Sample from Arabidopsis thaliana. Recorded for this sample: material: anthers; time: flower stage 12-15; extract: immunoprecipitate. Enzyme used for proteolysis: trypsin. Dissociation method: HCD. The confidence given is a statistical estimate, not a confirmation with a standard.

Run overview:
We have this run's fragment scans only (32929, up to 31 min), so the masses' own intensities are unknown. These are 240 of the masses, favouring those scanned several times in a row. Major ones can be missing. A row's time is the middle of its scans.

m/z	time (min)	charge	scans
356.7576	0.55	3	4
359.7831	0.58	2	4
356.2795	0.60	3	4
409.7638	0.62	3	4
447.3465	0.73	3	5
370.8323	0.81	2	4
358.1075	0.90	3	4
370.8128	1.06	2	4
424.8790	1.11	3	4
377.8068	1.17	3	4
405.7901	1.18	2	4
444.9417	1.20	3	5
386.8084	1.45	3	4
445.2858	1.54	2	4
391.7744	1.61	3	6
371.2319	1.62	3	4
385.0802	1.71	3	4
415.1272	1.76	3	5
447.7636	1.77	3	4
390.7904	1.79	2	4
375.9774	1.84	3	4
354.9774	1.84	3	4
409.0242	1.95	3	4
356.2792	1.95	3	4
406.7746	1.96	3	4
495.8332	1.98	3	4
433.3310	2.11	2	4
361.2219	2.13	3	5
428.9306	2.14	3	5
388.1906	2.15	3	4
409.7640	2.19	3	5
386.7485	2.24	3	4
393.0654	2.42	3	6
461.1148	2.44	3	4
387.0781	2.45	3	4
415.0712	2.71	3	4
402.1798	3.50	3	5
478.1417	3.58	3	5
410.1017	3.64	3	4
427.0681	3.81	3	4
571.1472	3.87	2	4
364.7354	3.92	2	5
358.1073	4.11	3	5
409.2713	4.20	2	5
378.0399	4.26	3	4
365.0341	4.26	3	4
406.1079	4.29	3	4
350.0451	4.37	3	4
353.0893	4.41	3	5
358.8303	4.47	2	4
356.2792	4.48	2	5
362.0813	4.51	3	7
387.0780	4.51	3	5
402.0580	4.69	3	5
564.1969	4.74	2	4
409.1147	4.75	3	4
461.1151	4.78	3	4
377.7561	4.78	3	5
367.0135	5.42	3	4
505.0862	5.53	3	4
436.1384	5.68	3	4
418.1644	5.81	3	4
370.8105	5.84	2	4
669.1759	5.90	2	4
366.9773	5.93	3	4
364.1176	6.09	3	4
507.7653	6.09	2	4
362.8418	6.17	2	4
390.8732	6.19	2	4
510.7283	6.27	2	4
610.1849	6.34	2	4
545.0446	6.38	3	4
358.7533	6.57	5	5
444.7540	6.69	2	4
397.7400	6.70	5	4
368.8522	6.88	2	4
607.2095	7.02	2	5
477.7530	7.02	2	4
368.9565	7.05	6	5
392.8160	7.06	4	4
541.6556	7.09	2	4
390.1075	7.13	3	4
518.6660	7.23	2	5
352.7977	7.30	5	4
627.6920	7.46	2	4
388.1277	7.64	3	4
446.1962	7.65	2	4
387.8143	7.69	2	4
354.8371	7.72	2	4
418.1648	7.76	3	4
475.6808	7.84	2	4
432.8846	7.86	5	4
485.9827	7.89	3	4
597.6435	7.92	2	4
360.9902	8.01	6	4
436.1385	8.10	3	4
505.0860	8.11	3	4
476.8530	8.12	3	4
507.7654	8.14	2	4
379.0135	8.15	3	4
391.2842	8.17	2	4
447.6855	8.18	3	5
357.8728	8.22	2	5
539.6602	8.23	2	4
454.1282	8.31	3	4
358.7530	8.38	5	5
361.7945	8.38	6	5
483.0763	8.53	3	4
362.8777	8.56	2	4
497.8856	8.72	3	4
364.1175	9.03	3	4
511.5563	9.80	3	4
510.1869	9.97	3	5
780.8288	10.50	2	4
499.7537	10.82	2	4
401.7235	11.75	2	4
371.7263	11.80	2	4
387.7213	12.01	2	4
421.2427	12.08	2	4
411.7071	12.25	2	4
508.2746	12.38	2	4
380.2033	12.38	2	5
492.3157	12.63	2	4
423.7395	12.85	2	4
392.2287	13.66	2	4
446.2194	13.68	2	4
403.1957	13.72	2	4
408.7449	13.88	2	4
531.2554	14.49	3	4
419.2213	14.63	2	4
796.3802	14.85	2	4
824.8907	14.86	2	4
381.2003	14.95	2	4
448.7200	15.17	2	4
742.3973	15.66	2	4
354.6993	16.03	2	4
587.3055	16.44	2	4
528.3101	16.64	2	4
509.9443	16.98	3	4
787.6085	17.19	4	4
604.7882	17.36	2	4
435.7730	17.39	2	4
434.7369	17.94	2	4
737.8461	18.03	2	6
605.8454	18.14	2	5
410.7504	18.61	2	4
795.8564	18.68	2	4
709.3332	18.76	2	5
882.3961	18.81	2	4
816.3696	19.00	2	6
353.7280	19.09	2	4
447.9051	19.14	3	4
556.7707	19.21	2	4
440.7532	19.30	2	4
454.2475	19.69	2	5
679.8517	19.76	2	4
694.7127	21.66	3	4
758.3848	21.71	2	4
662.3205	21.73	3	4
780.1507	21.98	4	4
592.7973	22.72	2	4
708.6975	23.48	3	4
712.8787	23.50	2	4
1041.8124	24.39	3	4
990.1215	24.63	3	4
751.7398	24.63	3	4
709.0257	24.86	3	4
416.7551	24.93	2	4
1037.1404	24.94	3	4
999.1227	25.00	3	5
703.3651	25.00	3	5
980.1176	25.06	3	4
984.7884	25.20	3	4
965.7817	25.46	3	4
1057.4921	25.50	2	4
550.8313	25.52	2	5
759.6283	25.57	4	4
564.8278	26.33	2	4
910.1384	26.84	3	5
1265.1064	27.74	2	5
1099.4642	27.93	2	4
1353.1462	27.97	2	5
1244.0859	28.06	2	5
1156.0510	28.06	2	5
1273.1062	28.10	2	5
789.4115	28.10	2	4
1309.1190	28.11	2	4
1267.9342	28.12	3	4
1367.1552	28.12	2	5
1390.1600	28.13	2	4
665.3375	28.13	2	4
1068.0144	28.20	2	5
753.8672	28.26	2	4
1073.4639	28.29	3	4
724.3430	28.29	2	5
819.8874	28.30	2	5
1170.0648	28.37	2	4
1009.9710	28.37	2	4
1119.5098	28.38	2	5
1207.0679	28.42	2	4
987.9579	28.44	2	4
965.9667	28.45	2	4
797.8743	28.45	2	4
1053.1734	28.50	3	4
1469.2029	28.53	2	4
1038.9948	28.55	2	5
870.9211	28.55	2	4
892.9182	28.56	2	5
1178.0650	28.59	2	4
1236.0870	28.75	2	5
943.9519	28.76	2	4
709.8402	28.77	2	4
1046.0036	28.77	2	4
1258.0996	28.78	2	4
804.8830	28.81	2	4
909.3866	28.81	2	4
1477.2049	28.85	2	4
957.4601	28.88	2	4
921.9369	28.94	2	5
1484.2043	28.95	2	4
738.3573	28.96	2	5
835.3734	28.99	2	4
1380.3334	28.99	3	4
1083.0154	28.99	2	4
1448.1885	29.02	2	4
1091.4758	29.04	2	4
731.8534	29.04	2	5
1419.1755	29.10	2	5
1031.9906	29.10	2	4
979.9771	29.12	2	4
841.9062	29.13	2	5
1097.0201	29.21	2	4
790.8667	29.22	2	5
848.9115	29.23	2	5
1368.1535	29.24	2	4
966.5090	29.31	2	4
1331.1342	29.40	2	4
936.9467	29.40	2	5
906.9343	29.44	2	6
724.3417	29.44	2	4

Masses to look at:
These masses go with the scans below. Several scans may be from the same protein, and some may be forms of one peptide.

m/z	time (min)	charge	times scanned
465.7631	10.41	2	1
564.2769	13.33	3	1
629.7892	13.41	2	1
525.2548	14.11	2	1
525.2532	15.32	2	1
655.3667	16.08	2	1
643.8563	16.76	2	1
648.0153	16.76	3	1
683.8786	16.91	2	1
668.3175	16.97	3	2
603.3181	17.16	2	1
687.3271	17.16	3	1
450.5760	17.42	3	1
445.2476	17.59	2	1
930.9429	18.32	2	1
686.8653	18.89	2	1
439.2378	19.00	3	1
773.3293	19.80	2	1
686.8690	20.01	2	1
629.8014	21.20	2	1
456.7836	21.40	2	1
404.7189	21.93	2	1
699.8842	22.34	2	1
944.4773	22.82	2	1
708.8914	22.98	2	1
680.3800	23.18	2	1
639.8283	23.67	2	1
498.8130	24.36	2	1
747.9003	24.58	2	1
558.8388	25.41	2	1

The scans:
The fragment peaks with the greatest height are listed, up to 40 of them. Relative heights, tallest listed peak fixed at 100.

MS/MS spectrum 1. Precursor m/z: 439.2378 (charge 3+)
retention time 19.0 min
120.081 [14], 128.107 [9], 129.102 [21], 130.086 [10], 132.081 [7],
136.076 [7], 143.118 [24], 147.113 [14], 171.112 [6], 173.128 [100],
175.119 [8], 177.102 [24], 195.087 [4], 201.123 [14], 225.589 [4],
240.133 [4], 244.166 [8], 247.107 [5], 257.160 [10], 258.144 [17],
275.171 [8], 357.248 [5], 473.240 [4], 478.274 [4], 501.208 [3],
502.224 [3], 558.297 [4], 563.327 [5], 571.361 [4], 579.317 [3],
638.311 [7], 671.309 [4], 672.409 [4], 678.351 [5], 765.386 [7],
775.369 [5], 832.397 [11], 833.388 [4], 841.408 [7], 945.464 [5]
Peaks accounted for: 120.081 -> F immonium; 129.102 -> y1-H2O; 130.086 -> y1-NH3; 143.118 -> int IG-CO; 147.113 -> y1; 171.112 -> int IG; 173.128 -> a2; 195.087 -> int GH; 201.123 -> b2; 240.133 -> b3-H2O; 257.160 -> y2-H2O; 258.144 -> b3; 275.171 -> y2; 473.240 -> y8^2; 501.208 -> int HTFD; 558.297 -> y10^2; 638.311 -> y5; 775.369 -> y6; 832.397 -> y7; 945.464 -> y8
Best candidate: SIGLIGHTFDQK - 0.99

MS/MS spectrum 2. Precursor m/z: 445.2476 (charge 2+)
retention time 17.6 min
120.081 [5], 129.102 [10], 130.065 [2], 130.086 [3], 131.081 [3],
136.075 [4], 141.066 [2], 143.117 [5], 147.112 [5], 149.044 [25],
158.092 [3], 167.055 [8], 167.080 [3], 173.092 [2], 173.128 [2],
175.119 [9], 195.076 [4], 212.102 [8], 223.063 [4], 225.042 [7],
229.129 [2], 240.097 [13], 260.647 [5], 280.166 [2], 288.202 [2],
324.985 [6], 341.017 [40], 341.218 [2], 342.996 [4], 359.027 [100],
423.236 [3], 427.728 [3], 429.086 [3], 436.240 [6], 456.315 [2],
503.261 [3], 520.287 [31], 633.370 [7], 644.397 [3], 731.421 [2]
Peaks accounted for: no assignments
Best candidate: unknown

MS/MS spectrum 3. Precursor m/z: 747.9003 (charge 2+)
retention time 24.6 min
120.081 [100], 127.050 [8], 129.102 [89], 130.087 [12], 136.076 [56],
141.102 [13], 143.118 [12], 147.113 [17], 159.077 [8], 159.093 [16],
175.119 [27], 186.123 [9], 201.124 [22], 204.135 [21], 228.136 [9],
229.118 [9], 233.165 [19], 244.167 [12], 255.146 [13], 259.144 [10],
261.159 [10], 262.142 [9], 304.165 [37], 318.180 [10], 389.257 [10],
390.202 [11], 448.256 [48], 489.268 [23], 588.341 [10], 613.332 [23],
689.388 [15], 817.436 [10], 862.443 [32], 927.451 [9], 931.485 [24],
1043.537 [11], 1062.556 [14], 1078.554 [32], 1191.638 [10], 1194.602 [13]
Peaks accounted for: 120.081 -> F immonium; 129.102 -> a2; 130.087 -> y1-NH3; 147.113 -> y1; 201.124 -> int TV; 228.136 -> int VQ; 233.165 -> int FI-CO; 261.159 -> int FI; 262.142 -> y2; 304.165 -> b3; 318.180 -> int GFI; 390.202 -> y3; 489.268 -> y4; 588.341 -> y5; 689.388 -> y6; 817.436 -> y7; 931.485 -> y8; 1078.554 -> y9; 1191.638 -> y10
Best candidate: VGFIFNQTVVQDK - 0.99

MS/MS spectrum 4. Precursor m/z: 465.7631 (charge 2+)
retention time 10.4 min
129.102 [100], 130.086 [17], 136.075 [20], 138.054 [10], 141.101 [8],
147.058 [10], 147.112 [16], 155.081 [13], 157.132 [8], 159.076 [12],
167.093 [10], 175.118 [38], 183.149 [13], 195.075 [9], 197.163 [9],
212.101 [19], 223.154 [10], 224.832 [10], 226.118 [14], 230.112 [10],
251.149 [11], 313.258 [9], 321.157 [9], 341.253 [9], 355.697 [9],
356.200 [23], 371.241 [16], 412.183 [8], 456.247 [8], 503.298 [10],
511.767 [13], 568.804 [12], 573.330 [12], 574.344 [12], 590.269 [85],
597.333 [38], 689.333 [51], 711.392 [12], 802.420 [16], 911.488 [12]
Peaks accounted for: 175.118 -> y1; 313.258 -> a3; 341.253 -> b3; 590.269 -> y5; 689.333 -> y6; 802.420 -> y7
Best candidate: KIVPSGC[Propionamide]R - 0.70

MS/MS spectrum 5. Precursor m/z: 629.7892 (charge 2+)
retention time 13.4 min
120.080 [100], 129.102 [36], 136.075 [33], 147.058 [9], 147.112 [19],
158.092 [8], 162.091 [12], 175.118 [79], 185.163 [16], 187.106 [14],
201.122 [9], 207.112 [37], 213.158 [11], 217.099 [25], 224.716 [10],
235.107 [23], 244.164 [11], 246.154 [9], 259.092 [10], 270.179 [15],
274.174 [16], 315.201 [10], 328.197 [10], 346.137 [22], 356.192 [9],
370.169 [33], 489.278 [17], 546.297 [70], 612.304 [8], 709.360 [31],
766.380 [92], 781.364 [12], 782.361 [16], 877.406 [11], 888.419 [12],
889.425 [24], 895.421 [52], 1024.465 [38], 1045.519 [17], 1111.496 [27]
Peaks accounted for: 120.080 -> F immonium; 136.075 -> Y immonium; 158.092 -> y1-NH3; 175.118 -> y1; 187.106 -> int SV; 207.112 -> a2; 217.099 -> b2-H2O; 235.107 -> b2; 259.092 -> int EE; 346.137 -> b3-H2O; 489.278 -> y4; 546.297 -> y5; 709.360 -> y6; 766.380 -> y7; 877.406 -> y8-H2O; 895.421 -> y8; 1024.465 -> y9; 1111.496 -> y10
Best candidate: FSEEGYGSVQR - 0.99

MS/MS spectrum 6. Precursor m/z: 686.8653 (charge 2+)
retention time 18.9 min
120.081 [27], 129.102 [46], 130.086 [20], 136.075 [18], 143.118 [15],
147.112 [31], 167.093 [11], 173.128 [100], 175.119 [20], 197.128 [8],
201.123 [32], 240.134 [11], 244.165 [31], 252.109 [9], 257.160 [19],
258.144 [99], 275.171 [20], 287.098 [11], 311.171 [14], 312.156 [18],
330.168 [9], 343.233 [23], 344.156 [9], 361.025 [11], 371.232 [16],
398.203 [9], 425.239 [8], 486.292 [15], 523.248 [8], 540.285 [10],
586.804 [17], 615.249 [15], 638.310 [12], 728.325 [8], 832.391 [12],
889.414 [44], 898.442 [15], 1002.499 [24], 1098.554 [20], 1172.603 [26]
Against scan 1, the neutral mass is about 57.02 Da heavier. Shared peaks include that scan's b2, b3, y1, y2 and y5. Shifted by that mass, divided by the ion's charge: that scan's y6 to 832.391, y7 to 889.414, y8 to 1002.499, y10^2 to 586.804.
Peaks accounted for: 120.081 -> F immonium; 129.102 -> y1-H2O; 130.086 -> y1-NH3; 147.112 -> y1; 173.128 -> a2; 201.123 -> b2; 240.134 -> b3-H2O; 252.109 -> int GH[Carbamidomethyl]; 257.160 -> y2-H2O; 258.144 -> b3; 275.171 -> y2; 586.804 -> y10^2; 638.310 -> y5; 832.391 -> y6; 889.414 -> y7; 1002.499 -> y8; 1098.554 -> b10; 1172.603 -> y10
Best candidate: SIGLIGH[Carbamidomethyl]TFDQK - 0.85

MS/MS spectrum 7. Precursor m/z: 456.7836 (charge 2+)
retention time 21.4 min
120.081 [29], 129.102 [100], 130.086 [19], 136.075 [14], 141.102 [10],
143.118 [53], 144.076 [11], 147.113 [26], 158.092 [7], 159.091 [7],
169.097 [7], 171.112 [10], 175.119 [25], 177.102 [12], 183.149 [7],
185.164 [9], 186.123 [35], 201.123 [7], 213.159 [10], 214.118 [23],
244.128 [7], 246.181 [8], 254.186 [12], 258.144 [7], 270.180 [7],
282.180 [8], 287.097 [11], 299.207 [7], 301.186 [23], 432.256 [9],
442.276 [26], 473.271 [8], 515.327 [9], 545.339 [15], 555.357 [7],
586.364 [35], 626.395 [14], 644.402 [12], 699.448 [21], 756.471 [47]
Peaks accounted for: 129.102 -> a1; 143.118 -> int GL-CO; 158.092 -> y1-NH3; 171.112 -> int GL; 175.119 -> y1; 185.164 -> int VL-CO; 186.123 -> a2; 213.159 -> int VL; 214.118 -> b2; 299.207 -> a3; 515.327 -> y4; 586.364 -> y5; 699.448 -> y6; 756.471 -> y7
Best candidate: [Carbamidomethyl]-VGLAQVLR - 0.85

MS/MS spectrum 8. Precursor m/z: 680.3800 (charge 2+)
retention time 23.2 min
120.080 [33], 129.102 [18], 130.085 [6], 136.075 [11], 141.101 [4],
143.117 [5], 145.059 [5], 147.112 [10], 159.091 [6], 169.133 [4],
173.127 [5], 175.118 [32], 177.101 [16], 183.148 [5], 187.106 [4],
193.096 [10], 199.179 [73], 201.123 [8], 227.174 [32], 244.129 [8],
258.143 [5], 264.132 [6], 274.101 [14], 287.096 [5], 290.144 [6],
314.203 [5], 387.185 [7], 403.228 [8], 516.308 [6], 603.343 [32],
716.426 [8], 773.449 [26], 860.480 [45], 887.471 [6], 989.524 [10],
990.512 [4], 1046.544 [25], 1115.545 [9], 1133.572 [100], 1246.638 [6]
Peaks accounted for: 145.059 -> int SG; 173.127 -> int LS-CO; 175.118 -> y1; 199.179 -> a2; 201.123 -> int LS; 227.174 -> b2; 258.143 -> int LSG; 274.101 -> int SGE; 290.144 -> y2; 314.203 -> b3; 387.185 -> int LSGE; 403.228 -> y3; 516.308 -> y4; 603.343 -> y5; 716.426 -> y6; 773.449 -> y7; 860.480 -> y8; 989.524 -> y9; 1046.544 -> y10; 1133.572 -> y11
Best candidate: LLSGESGISLIDR - 0.99

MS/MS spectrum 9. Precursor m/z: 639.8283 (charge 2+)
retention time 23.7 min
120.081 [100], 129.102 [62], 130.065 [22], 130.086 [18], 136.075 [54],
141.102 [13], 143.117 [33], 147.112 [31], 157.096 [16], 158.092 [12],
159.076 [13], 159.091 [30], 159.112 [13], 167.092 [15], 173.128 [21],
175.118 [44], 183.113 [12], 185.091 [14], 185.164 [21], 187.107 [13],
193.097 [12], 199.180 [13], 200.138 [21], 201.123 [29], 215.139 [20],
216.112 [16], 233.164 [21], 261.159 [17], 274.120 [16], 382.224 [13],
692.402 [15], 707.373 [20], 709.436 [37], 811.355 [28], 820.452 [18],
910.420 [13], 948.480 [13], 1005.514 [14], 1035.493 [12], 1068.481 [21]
Peaks accounted for: 120.081 -> F immonium; 129.102 -> y1-H2O; 130.086 -> y1-NH3; 147.112 -> y1; 187.107 -> y2-NH3; 274.120 -> b2; 707.373 -> y6; 820.452 -> y7
Best candidate: IC[Carbamidomethyl]NALFQDLGK - 0.90

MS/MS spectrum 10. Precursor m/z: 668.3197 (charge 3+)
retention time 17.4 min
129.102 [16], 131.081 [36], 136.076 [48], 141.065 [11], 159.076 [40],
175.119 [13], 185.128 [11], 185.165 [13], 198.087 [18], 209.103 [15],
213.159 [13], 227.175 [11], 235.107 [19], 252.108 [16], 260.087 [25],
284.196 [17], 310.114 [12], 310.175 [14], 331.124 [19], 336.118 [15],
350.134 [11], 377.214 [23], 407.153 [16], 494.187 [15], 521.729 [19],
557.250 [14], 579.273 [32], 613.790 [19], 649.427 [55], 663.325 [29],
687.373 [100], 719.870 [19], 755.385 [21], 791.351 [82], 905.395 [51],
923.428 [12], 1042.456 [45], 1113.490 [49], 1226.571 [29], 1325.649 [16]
Peaks accounted for: 131.081 -> a2; 136.076 -> Y immonium; 141.065 -> b2-H2O; 159.076 -> b2; 175.119 -> y1; 185.128 -> int AI; 185.165 -> int IV-CO; 198.087 -> b3-H2O; 209.103 -> int AH; 213.159 -> int IV; 235.107 -> int YA; 252.108 -> int HN; 260.087 -> int SGD; 284.196 -> int AIV; 331.124 -> b4; 336.118 -> int GDY; 350.134 -> int DYA; 377.214 -> y3; 407.153 -> int GDYA; 494.187 -> b5; 521.729 -> y9^2; 557.250 -> y10^2; 579.273 -> y5; 613.790 -> y11^2; 663.325 -> y12^2; 719.870 -> y13^2; 755.385 -> y14^2; 791.351 -> y7; 905.395 -> y8; 1042.456 -> y9; 1113.490 -> y10; 1226.571 -> y11; 1325.649 -> y12
Best candidate: ASGDYAIVIAHNPDSDTTR - 0.99

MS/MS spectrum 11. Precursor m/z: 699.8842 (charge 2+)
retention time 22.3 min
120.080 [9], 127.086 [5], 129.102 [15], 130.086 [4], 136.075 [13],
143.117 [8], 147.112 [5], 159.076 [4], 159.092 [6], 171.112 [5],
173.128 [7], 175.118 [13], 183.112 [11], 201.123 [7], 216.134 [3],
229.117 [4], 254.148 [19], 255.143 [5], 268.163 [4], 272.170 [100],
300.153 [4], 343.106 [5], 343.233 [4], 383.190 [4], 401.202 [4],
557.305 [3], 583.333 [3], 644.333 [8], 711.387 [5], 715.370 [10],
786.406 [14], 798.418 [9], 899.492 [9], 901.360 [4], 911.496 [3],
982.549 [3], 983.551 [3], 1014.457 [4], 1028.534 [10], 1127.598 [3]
Peaks accounted for: 143.117 -> int AV-CO; 159.076 -> int AS; 171.112 -> int AV; 173.128 -> a2; 175.118 -> y1; 183.112 -> b2-H2O; 201.123 -> b2; 229.117 -> int VE; 254.148 -> b3-H2O; 255.143 -> y2-NH3; 272.170 -> y2; 300.153 -> int AVE; 383.190 -> int GIDP; 401.202 -> int TAVE; 557.305 -> y5; 644.333 -> y6; 715.370 -> y7; 786.406 -> y8; 1028.534 -> y10; 1127.598 -> b12
Best candidate: VTAVELAASGIDPR - 0.99

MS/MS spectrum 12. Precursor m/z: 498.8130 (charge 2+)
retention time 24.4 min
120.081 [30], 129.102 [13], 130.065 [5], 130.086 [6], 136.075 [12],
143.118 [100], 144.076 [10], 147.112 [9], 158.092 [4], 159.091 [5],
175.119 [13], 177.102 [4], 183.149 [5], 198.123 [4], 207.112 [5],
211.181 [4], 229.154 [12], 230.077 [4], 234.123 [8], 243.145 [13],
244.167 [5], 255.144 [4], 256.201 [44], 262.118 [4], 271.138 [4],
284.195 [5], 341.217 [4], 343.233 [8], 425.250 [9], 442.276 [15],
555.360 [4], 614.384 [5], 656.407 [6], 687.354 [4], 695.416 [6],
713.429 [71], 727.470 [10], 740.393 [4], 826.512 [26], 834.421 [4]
Peaks accounted for: 143.118 -> a1; 158.092 -> y1-NH3; 175.119 -> y1; 256.201 -> a2; 284.195 -> b2; 341.217 -> b3; 425.250 -> y4-NH3; 442.276 -> y4; 656.407 -> y6; 695.416 -> y7-H2O; 713.429 -> y7; 826.512 -> y8
Best candidate: [Carbamidomethyl]-ILGTIPLGR - 0.85

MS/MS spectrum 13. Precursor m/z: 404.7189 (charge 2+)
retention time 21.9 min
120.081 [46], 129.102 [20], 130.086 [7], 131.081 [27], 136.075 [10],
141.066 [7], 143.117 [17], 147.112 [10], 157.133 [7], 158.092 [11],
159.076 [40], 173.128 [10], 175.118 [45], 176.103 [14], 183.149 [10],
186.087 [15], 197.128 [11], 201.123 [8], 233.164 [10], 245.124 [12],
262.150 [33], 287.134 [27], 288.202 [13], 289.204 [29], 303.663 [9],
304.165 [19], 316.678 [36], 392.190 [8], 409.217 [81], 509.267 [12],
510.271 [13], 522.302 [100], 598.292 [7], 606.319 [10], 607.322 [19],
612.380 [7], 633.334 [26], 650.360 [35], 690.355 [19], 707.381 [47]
Peaks accounted for: 120.081 -> F immonium; 131.081 -> a2; 141.066 -> b2-H2O; 158.092 -> y1-NH3; 159.076 -> b2; 175.118 -> y1; 186.087 -> int GQ; 245.124 -> y2-NH3; 262.150 -> y2; 287.134 -> b3; 316.678 -> y5-H2O^2; 392.190 -> y3-NH3; 409.217 -> y3; 522.302 -> y4; 633.334 -> y5-NH3; 650.360 -> y5; 690.355 -> y6-NH3; 707.381 -> y6
Best candidate: TGQLFSR - 0.99

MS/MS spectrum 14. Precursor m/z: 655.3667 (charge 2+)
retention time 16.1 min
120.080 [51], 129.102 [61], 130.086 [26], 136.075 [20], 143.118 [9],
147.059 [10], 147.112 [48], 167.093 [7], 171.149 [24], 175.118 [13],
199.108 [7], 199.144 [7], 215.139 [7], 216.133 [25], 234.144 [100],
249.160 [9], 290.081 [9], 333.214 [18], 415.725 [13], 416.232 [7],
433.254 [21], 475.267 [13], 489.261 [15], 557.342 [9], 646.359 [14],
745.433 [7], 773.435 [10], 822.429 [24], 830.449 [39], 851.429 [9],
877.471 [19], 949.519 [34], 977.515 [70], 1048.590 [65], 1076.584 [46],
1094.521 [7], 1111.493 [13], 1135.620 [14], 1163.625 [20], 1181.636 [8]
Peaks accounted for: 120.080 -> F immonium; 129.102 -> y1-H2O; 130.086 -> y1-NH3; 136.075 -> Y immonium; 147.112 -> y1; 216.133 -> y2-H2O; 234.144 -> y2; 249.160 -> a2; 333.214 -> y3; 415.725 -> b8^2; 416.232 -> b3-NH3; 433.254 -> b3; 489.261 -> b9^2; 646.359 -> prec-H2O^2; 745.433 -> a7; 773.435 -> b7; 830.449 -> b8; 877.471 -> y9; 949.519 -> a9; 977.515 -> b9; 1048.590 -> a10; 1076.584 -> b10; 1135.620 -> a11; 1163.625 -> b11
Best candidate: LYRPGSVGFVSK - 0.99

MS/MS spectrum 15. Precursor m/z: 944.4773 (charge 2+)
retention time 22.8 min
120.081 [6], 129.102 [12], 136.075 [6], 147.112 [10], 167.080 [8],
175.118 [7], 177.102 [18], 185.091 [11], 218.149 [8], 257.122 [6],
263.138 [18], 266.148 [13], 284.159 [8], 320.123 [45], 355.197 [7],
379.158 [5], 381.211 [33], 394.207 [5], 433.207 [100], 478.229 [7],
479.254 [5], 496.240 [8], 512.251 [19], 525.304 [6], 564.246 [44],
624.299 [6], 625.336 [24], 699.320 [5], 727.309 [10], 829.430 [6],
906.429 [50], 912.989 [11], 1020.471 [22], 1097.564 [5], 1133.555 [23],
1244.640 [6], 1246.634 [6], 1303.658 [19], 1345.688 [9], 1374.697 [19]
Peaks accounted for: 120.081 -> F immonium; 129.102 -> y1-H2O; 147.112 -> y1; 266.148 -> int PSV-H2O; 284.159 -> int PSV; 355.197 -> int PSVA; 496.240 -> b5-H2O; 525.304 -> int PSVAGI; 624.299 -> b7-H2O; 829.430 -> y16^2; 906.429 -> y8; 1020.471 -> y9; 1133.555 -> y10; 1246.634 -> y11; 1303.658 -> y12; 1374.697 -> y13
Best candidate: ETPSVAGIINPGSE[Carbamidomethyl]GFQK - 0.70

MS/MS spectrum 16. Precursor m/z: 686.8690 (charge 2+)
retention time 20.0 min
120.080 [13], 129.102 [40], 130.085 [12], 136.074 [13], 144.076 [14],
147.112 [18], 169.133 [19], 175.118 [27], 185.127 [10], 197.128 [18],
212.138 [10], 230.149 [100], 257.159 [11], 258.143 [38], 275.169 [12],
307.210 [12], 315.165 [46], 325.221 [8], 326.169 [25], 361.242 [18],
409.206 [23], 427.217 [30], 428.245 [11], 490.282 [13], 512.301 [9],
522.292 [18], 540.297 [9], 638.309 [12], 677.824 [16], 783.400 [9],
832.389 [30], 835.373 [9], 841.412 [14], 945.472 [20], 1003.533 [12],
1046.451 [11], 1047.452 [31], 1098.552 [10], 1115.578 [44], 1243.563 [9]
Peaks accounted for: 120.080 -> F immonium; 129.102 -> y1-H2O; 130.085 -> y1-NH3; 147.112 -> y1; 230.149 -> a2; 257.159 -> y2-H2O; 258.143 -> b2; 275.169 -> y2; 315.165 -> b3; 428.245 -> b4; 638.309 -> y5; 832.389 -> y7; 945.472 -> y8; 1098.552 -> b10; 1115.578 -> y10
Best candidate: [Carbamidomethyl]-SIGLIGHTFDQK - 0.30

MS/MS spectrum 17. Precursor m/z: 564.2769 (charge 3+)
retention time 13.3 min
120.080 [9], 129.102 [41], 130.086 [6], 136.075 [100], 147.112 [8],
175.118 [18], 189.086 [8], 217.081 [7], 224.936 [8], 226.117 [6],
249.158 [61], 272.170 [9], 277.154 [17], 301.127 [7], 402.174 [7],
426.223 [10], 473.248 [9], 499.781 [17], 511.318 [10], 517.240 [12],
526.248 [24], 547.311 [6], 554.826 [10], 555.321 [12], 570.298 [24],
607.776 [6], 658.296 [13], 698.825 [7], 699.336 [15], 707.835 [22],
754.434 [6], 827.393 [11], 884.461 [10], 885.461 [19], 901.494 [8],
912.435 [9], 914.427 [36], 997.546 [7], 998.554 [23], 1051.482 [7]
Peaks accounted for: 136.075 -> Y immonium; 175.118 -> y1; 249.158 -> a2; 272.170 -> y2; 277.154 -> b2; 301.127 -> int YH; 402.174 -> int TYH; 473.248 -> y4; 517.240 -> y9-H2O^2; 526.248 -> y9^2; 570.298 -> y5; 607.776 -> y10^2; 658.296 -> y11^2; 698.825 -> y12-H2O^2; 699.336 -> y6; 707.835 -> y12^2; 827.393 -> y7; 914.427 -> y8; 1051.482 -> y9
Best candidate: YLVTYHSQEPSNPR - 0.99

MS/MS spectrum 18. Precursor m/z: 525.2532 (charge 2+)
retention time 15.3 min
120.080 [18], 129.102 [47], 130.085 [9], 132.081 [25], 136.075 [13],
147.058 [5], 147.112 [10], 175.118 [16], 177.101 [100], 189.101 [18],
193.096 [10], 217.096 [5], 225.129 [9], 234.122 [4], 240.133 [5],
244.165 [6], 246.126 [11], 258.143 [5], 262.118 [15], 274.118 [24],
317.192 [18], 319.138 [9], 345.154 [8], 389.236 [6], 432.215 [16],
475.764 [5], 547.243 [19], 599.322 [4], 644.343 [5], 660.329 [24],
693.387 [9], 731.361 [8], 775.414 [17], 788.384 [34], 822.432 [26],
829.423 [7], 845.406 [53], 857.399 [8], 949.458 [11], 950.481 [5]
Peaks accounted for: 120.080 -> F immonium; 175.118 -> y1; 177.101 -> a1; 234.122 -> a2; 262.118 -> b2; 317.192 -> y3; 319.138 -> b3; 432.215 -> y4; 547.243 -> y5; 660.329 -> y6; 731.361 -> y7; 788.384 -> y8; 845.406 -> y9
Best candidate: [Carbamidomethyl]-FGGAIDDAAR - 0.85

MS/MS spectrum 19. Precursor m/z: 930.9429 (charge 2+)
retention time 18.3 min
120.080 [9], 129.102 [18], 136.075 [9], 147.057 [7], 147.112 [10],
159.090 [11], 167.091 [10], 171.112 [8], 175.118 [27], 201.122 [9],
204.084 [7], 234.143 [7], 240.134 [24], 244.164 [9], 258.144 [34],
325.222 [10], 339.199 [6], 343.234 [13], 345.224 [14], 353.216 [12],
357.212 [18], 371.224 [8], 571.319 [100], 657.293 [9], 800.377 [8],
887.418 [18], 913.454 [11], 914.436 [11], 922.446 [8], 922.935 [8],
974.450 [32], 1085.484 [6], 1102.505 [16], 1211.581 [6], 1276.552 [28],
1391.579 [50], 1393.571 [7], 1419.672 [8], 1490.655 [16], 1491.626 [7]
Peaks accounted for: 171.112 -> b2; 175.118 -> y1; 201.122 -> int SL; 240.134 -> b3-H2O; 258.144 -> b3; 343.234 -> a4; 345.224 -> y3; 353.216 -> b4-H2O; 357.212 -> int GSLV; 371.224 -> b4; 571.319 -> y5; 800.377 -> y7; 887.418 -> b8; 974.450 -> b9; 1085.484 -> y10-NH3; 1102.505 -> y10; 1276.552 -> y11; 1391.579 -> y12; 1490.655 -> y13
Best candidate: IGSLVDC[Propionamide]QSSNDPEGLR - 0.90

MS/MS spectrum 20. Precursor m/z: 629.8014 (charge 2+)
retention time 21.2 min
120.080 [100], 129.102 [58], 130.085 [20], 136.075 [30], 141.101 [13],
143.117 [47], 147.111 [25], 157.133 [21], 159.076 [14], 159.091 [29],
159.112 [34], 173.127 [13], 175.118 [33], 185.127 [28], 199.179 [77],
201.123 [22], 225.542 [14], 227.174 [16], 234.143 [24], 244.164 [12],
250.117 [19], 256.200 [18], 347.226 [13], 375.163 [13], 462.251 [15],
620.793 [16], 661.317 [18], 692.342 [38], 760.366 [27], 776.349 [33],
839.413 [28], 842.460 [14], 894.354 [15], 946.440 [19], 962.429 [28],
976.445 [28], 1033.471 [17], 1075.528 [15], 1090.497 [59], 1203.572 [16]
Peaks accounted for: 120.080 -> F immonium; 129.102 -> y1-H2O; 130.085 -> y1-NH3; 147.111 -> y1; 234.143 -> y2; 347.226 -> y3; 462.251 -> y4; 620.793 -> prec-H2O^2; 692.342 -> y6; 839.413 -> y7; 894.354 -> b8-H2O
Best candidate: QGSFFTEDLSK - 0.99

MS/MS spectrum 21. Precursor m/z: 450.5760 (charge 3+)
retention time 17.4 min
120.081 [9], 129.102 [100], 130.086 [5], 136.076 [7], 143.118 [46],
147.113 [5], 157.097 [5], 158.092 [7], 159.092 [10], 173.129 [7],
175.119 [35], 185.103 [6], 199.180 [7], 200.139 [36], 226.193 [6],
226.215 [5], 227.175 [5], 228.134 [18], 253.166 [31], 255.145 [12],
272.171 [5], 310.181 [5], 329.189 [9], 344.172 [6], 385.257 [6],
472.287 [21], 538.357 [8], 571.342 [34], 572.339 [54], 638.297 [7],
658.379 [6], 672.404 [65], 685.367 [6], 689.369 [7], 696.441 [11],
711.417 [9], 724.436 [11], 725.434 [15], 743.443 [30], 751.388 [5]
Peaks accounted for: 129.102 -> a2; 157.097 -> b2; 158.092 -> y1-NH3; 175.119 -> y1; 329.189 -> y3; 638.297 -> y5; 751.388 -> y6
Best candidate: GVVTEIIH[Carbamidomethyl]DPGR - 0.25; else GVVTEIIHD[Carbamidomethyl]PGR - 0.10

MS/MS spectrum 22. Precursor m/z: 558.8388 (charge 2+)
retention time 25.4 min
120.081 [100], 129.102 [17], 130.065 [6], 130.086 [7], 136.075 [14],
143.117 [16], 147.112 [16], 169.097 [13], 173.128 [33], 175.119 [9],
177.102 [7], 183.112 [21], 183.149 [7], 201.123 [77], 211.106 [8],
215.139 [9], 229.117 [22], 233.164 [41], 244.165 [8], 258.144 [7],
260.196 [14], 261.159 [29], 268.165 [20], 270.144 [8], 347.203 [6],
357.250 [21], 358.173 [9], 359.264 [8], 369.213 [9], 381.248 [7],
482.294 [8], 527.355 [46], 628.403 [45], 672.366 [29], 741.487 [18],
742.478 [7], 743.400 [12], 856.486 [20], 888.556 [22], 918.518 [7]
Peaks accounted for: 120.081 -> F immonium; 129.102 -> y1-H2O; 130.086 -> y1-NH3; 147.112 -> y1; 169.097 -> int PA; 201.123 -> a2; 211.106 -> b2-H2O; 215.139 -> int LT; 229.117 -> b2; 233.164 -> int FL-CO; 260.196 -> y2; 261.159 -> int FL; 268.165 -> int PAV; 270.144 -> int TPA; 358.173 -> b3-H2O; 359.264 -> y3; 369.213 -> int TPAV; 381.248 -> int PAVL; 527.355 -> y5; 628.403 -> y6; 741.487 -> y7; 888.556 -> y8
Best candidate: EVFLTPAVLK - 0.99

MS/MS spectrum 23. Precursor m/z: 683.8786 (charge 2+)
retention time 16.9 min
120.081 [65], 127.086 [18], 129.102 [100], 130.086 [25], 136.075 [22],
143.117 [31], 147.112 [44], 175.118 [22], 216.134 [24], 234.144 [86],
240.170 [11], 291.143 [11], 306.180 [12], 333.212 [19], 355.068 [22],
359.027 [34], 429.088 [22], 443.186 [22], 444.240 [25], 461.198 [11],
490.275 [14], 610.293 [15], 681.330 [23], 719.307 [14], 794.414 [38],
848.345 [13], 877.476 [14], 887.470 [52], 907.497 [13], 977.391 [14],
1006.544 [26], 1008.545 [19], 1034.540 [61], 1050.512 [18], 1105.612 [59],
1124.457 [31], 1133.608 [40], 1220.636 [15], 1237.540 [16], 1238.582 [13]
Peaks accounted for: 120.081 -> F immonium; 129.102 -> y1-H2O; 130.086 -> y1-NH3; 136.075 -> Y immonium; 143.117 -> a1; 147.112 -> y1; 216.134 -> y2-H2O; 234.144 -> y2; 306.180 -> a2; 333.212 -> y3; 444.240 -> b8^2; 490.275 -> b3; 877.476 -> y9; 887.470 -> b8; 1006.544 -> a9; 1034.540 -> b9; 1105.612 -> a10; 1133.608 -> b10; 1220.636 -> b11
Best candidate: [Carbamidomethyl]-LYRPGSVGFVSK - 0.35

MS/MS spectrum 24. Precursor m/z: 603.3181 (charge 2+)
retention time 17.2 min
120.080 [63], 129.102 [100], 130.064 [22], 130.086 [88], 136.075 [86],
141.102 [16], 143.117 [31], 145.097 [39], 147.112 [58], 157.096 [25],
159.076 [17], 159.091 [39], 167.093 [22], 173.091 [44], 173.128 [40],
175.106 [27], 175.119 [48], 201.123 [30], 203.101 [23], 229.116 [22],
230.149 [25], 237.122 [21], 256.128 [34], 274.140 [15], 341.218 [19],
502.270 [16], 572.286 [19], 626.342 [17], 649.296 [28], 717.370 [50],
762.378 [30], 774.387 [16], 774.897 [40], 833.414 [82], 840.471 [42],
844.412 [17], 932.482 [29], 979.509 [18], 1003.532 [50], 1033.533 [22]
Peaks accounted for: 129.102 -> y1-H2O; 130.086 -> y1-NH3; 145.097 -> a2; 147.112 -> y1; 173.091 -> b2; 256.128 -> b3-H2O; 274.140 -> b3; 649.296 -> y5; 762.378 -> y6; 833.414 -> y7; 932.482 -> y8; 1033.533 -> y9
Best candidate: TATVAINC[Carbamidomethyl]LDK - 0.90

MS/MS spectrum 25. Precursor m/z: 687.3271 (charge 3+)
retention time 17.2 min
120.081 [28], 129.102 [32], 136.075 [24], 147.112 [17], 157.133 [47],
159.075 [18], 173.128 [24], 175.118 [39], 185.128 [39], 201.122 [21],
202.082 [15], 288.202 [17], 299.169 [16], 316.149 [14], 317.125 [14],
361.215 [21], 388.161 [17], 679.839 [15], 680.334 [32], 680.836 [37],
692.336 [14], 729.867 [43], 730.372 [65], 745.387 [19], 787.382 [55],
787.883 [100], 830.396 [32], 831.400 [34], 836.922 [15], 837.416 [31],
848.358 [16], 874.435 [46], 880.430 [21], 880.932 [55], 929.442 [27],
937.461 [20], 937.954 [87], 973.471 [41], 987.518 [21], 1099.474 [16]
Peaks accounted for: 136.075 -> Y immonium; 159.075 -> b2; 175.118 -> y1; 1099.474 -> y9
Best candidate: ASGDYAIVIAH[Carbamidomethyl]NPDSDTTR - 0.15; else ASGDYAIVIAHNPD[Carbamidomethyl]SDTTR - 0.10; else ASGDYAIVIAHNPDSD[Carbamidomethyl]TTR - 0.05

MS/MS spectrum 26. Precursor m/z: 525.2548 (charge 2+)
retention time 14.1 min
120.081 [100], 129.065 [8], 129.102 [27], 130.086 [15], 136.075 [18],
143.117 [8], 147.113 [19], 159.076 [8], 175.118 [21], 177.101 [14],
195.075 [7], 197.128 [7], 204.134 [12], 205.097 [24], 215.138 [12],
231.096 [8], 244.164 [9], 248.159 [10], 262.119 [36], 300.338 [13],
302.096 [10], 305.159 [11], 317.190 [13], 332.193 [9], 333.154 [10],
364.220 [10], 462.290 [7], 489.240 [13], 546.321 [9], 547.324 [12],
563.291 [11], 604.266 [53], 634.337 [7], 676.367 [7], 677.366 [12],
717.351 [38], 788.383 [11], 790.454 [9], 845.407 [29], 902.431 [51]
Peaks accounted for: 120.081 -> F immonium; 129.065 -> int GA; 175.118 -> y1; 177.101 -> a2; 205.097 -> b2; 262.119 -> b3; 305.159 -> a4; 317.190 -> y3; 333.154 -> b4; 489.240 -> y4; 604.266 -> y5; 717.351 -> y6; 788.383 -> y7; 845.407 -> y8; 902.431 -> y9
Best candidate: FGGAIDD[Carbamidomethyl]AAR - 0.75

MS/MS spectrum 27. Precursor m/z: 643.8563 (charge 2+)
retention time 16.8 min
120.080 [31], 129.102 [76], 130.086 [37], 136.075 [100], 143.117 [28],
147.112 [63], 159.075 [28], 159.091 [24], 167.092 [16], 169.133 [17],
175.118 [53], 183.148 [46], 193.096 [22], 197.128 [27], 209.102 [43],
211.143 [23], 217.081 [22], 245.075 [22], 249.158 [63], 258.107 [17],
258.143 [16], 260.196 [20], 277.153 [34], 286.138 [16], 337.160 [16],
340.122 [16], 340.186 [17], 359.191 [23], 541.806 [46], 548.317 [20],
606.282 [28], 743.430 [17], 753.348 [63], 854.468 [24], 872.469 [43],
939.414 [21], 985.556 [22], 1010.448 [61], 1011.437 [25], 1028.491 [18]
Peaks accounted for: 129.102 -> y1-H2O; 130.086 -> y1-NH3; 143.117 -> a1; 147.112 -> y1; 854.468 -> b7
Best candidate: [Carbamidomethyl]-LRVEDALNATK - 0.10; else LRVED[Carbamidomethyl]ALNATK - 0.10; else LRVE[Carbamidomethyl]DALNATK - 0.10

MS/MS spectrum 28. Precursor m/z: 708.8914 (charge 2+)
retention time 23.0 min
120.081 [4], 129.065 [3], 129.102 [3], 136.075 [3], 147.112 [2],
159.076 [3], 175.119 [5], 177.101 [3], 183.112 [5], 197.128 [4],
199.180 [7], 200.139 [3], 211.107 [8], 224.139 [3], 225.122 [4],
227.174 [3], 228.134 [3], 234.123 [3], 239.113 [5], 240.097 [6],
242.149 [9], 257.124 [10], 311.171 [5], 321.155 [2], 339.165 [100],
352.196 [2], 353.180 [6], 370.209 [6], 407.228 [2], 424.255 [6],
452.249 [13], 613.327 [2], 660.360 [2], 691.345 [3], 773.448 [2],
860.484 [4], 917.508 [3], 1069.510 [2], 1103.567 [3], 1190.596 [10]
Peaks accounted for: 175.119 -> y1; 199.180 -> a2; 227.174 -> b2; 407.228 -> y7-NH3^2; 660.360 -> y5; 773.448 -> y6; 917.508 -> y8; 1103.567 -> y10; 1190.596 -> y11
Best candidate: LLSGESGISLID[Carbamidomethyl]R - 0.30; else LLSGE[Carbamidomethyl]SGISLIDR - 0.05

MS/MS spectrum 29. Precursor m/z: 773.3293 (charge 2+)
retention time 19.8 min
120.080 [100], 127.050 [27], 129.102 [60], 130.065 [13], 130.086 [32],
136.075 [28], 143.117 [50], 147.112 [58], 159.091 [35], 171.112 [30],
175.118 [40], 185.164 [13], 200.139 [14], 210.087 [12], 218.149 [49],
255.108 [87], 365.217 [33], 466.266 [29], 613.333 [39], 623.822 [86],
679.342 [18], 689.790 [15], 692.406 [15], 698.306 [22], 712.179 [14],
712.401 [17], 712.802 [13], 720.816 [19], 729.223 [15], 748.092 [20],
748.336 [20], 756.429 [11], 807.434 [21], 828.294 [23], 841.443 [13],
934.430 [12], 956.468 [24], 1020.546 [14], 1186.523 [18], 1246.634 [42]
Peaks accounted for: 120.080 -> F immonium; 129.102 -> y1-H2O; 130.086 -> y1-NH3; 147.112 -> y1; 200.139 -> y2-H2O; 218.149 -> y2; 365.217 -> y3; 466.266 -> y4; 613.333 -> y5; 712.401 -> y6; 841.443 -> y7; 956.468 -> y8; 1186.523 -> y10
Best candidate: NNMDDDEVFTFAK - 0.99

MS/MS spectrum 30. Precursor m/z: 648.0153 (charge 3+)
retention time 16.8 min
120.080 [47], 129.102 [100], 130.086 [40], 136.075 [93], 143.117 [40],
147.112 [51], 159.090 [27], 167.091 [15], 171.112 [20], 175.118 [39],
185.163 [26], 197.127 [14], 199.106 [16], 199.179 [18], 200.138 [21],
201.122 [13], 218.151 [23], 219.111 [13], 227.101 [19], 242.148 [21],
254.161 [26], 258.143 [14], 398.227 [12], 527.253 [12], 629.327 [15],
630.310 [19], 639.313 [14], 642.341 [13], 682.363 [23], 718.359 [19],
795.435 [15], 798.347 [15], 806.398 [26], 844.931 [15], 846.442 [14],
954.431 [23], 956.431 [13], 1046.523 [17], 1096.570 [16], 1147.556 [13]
Peaks accounted for: 120.080 -> F immonium; 129.102 -> y1-H2O; 130.086 -> y1-NH3; 147.112 -> y1; 200.138 -> y2-H2O; 201.122 -> y2-NH3; 218.151 -> y2; 254.161 -> b2; 398.227 -> b7^2; 642.341 -> prec-NH3^3; 682.363 -> b6; 718.359 -> y6; 795.435 -> b7; 806.398 -> b14^2; 844.931 -> y15^2; 846.442 -> y7; 1046.523 -> y9; 1096.570 -> b10
Best candidate: PRPPSFLTAEKEEEIAK - 0.99

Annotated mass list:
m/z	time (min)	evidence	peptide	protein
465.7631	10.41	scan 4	KIVPSGC[Propionamide]R (uncertain)	RPL8A (or a close relative), if the peptide is right
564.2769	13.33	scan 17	YLVTYHSQEPSNPR	TIF3B1
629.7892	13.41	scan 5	FSEEGYGSVQR	HNL
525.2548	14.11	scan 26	FGGAIDD[Carbamidomethyl]AAR (uncertain)	ACLB-1 (or a close relative), if the peptide is right
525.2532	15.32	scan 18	[Carbamidomethyl]-FGGAIDDAAR	ACLB-1 (or a close relative)
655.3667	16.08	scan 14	LYRPGSVGFVSK	ACLB-1 (or a close relative)
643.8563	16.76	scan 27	[Carbamidomethyl]-LRVEDALNATK (only a guess)	CPN60B1 (or a close relative), if the peptide is right
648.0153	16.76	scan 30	PRPPSFLTAEKEEEIAK	TIF3B1
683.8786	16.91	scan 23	[Carbamidomethyl]-LYRPGSVGFVSK (only a guess)	ACLB-1 (or a close relative), if the peptide is right
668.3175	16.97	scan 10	ASGDYAIVIAHNPDSDTTR	RPL8A
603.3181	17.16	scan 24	TATVAINC[Carbamidomethyl]LDK	ALDH3F1
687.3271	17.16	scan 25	ASGDYAIVIAH[Carbamidomethyl]NPDSDTTR (only a guess)	RPL8A, if the peptide is right
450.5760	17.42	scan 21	GVVTEIIH[Carbamidomethyl]DPGR (only a guess)	RPL8A (or a close relative), if the peptide is right
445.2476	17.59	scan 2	no label	-
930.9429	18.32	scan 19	IGSLVDC[Propionamide]QSSNDPEGLR	MAGO
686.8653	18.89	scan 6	SIGLIGH[Carbamidomethyl]TFDQK	ACLB-1 (or a close relative)
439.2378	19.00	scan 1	SIGLIGHTFDQK	ACLB-1 (or a close relative)
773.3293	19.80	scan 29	NNMDDDEVFTFAK	PDX12
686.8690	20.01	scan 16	[Carbamidomethyl]-SIGLIGHTFDQK (only a guess)	ACLB-1 (or a close relative), if the peptide is right
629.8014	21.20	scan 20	QGSFFTEDLSK	HNL
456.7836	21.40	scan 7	[Carbamidomethyl]-VGLAQVLR	PDX12
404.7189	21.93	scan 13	TGQLFSR	ACLB-1 (or a close relative)
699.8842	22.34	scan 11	VTAVELAASGIDPR	HNL
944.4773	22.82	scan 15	ETPSVAGIINPGSE[Carbamidomethyl]GFQK (uncertain)	ACLB-1 (or a close relative), if the peptide is right
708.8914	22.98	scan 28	LLSGESGISLID[Carbamidomethyl]R (only a guess)	KAS1, if the peptide is right
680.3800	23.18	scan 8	LLSGESGISLIDR	KAS1
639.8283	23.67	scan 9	IC[Carbamidomethyl]NALFQDLGK	ALDH3F1
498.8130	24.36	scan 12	[Carbamidomethyl]-ILGTIPLGR	At1g24360
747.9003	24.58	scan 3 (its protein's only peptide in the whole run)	VGFIFNQTVVQDK	At2g47970 (rests on one peptide)
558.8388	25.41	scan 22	EVFLTPAVLK	MAGO

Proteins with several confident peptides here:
- Scans 1, 6, 13, 14 and 18: 4 peptides of ATP-citrate synthase beta chain protein 1 (ACLB-1, Q9C522). These scans cover residues 3-9, 164-175, 448-457 and 579-590 of its 608 residues. Each could also come from a close relative. Scans 15, 16, 23 and 26 may belong here too.
- Scans 5, 11 and 20: 3 peptides of Alpha-hydroxynitrile lyase (HNL, Q9LFT6). These scans cover residues 34-47, 176-186 and 190-200 of its 258 residues.
- Scans 7 and 29: 2 peptides of Pyridoxal 5'-phosphate synthase-like subunit PDX1.2 (PDX12, Q9ZNR6). These scans cover residues 35-42 and 196-208 of its 314 residues.
- Scans 9 and 24: 2 peptides of Aldehyde dehydrogenase family 3 member F1 (ALDH3F1, Q70E96). These scans cover residues 48-58 and 74-84 of its 484 residues.
- Scans 17 and 30: 2 peptides of Eukaryotic translation initiation factor 3 subunit B (TIF3B1, Q9C5Z1). These scans cover residues 263-276 and 606-622 of its 712 residues.
- Scans 19 and 22: 2 peptides of Protein mago nashi homolog (MAGO, O23676). These scans cover residues 53-62 and 108-124 of its 150 residues.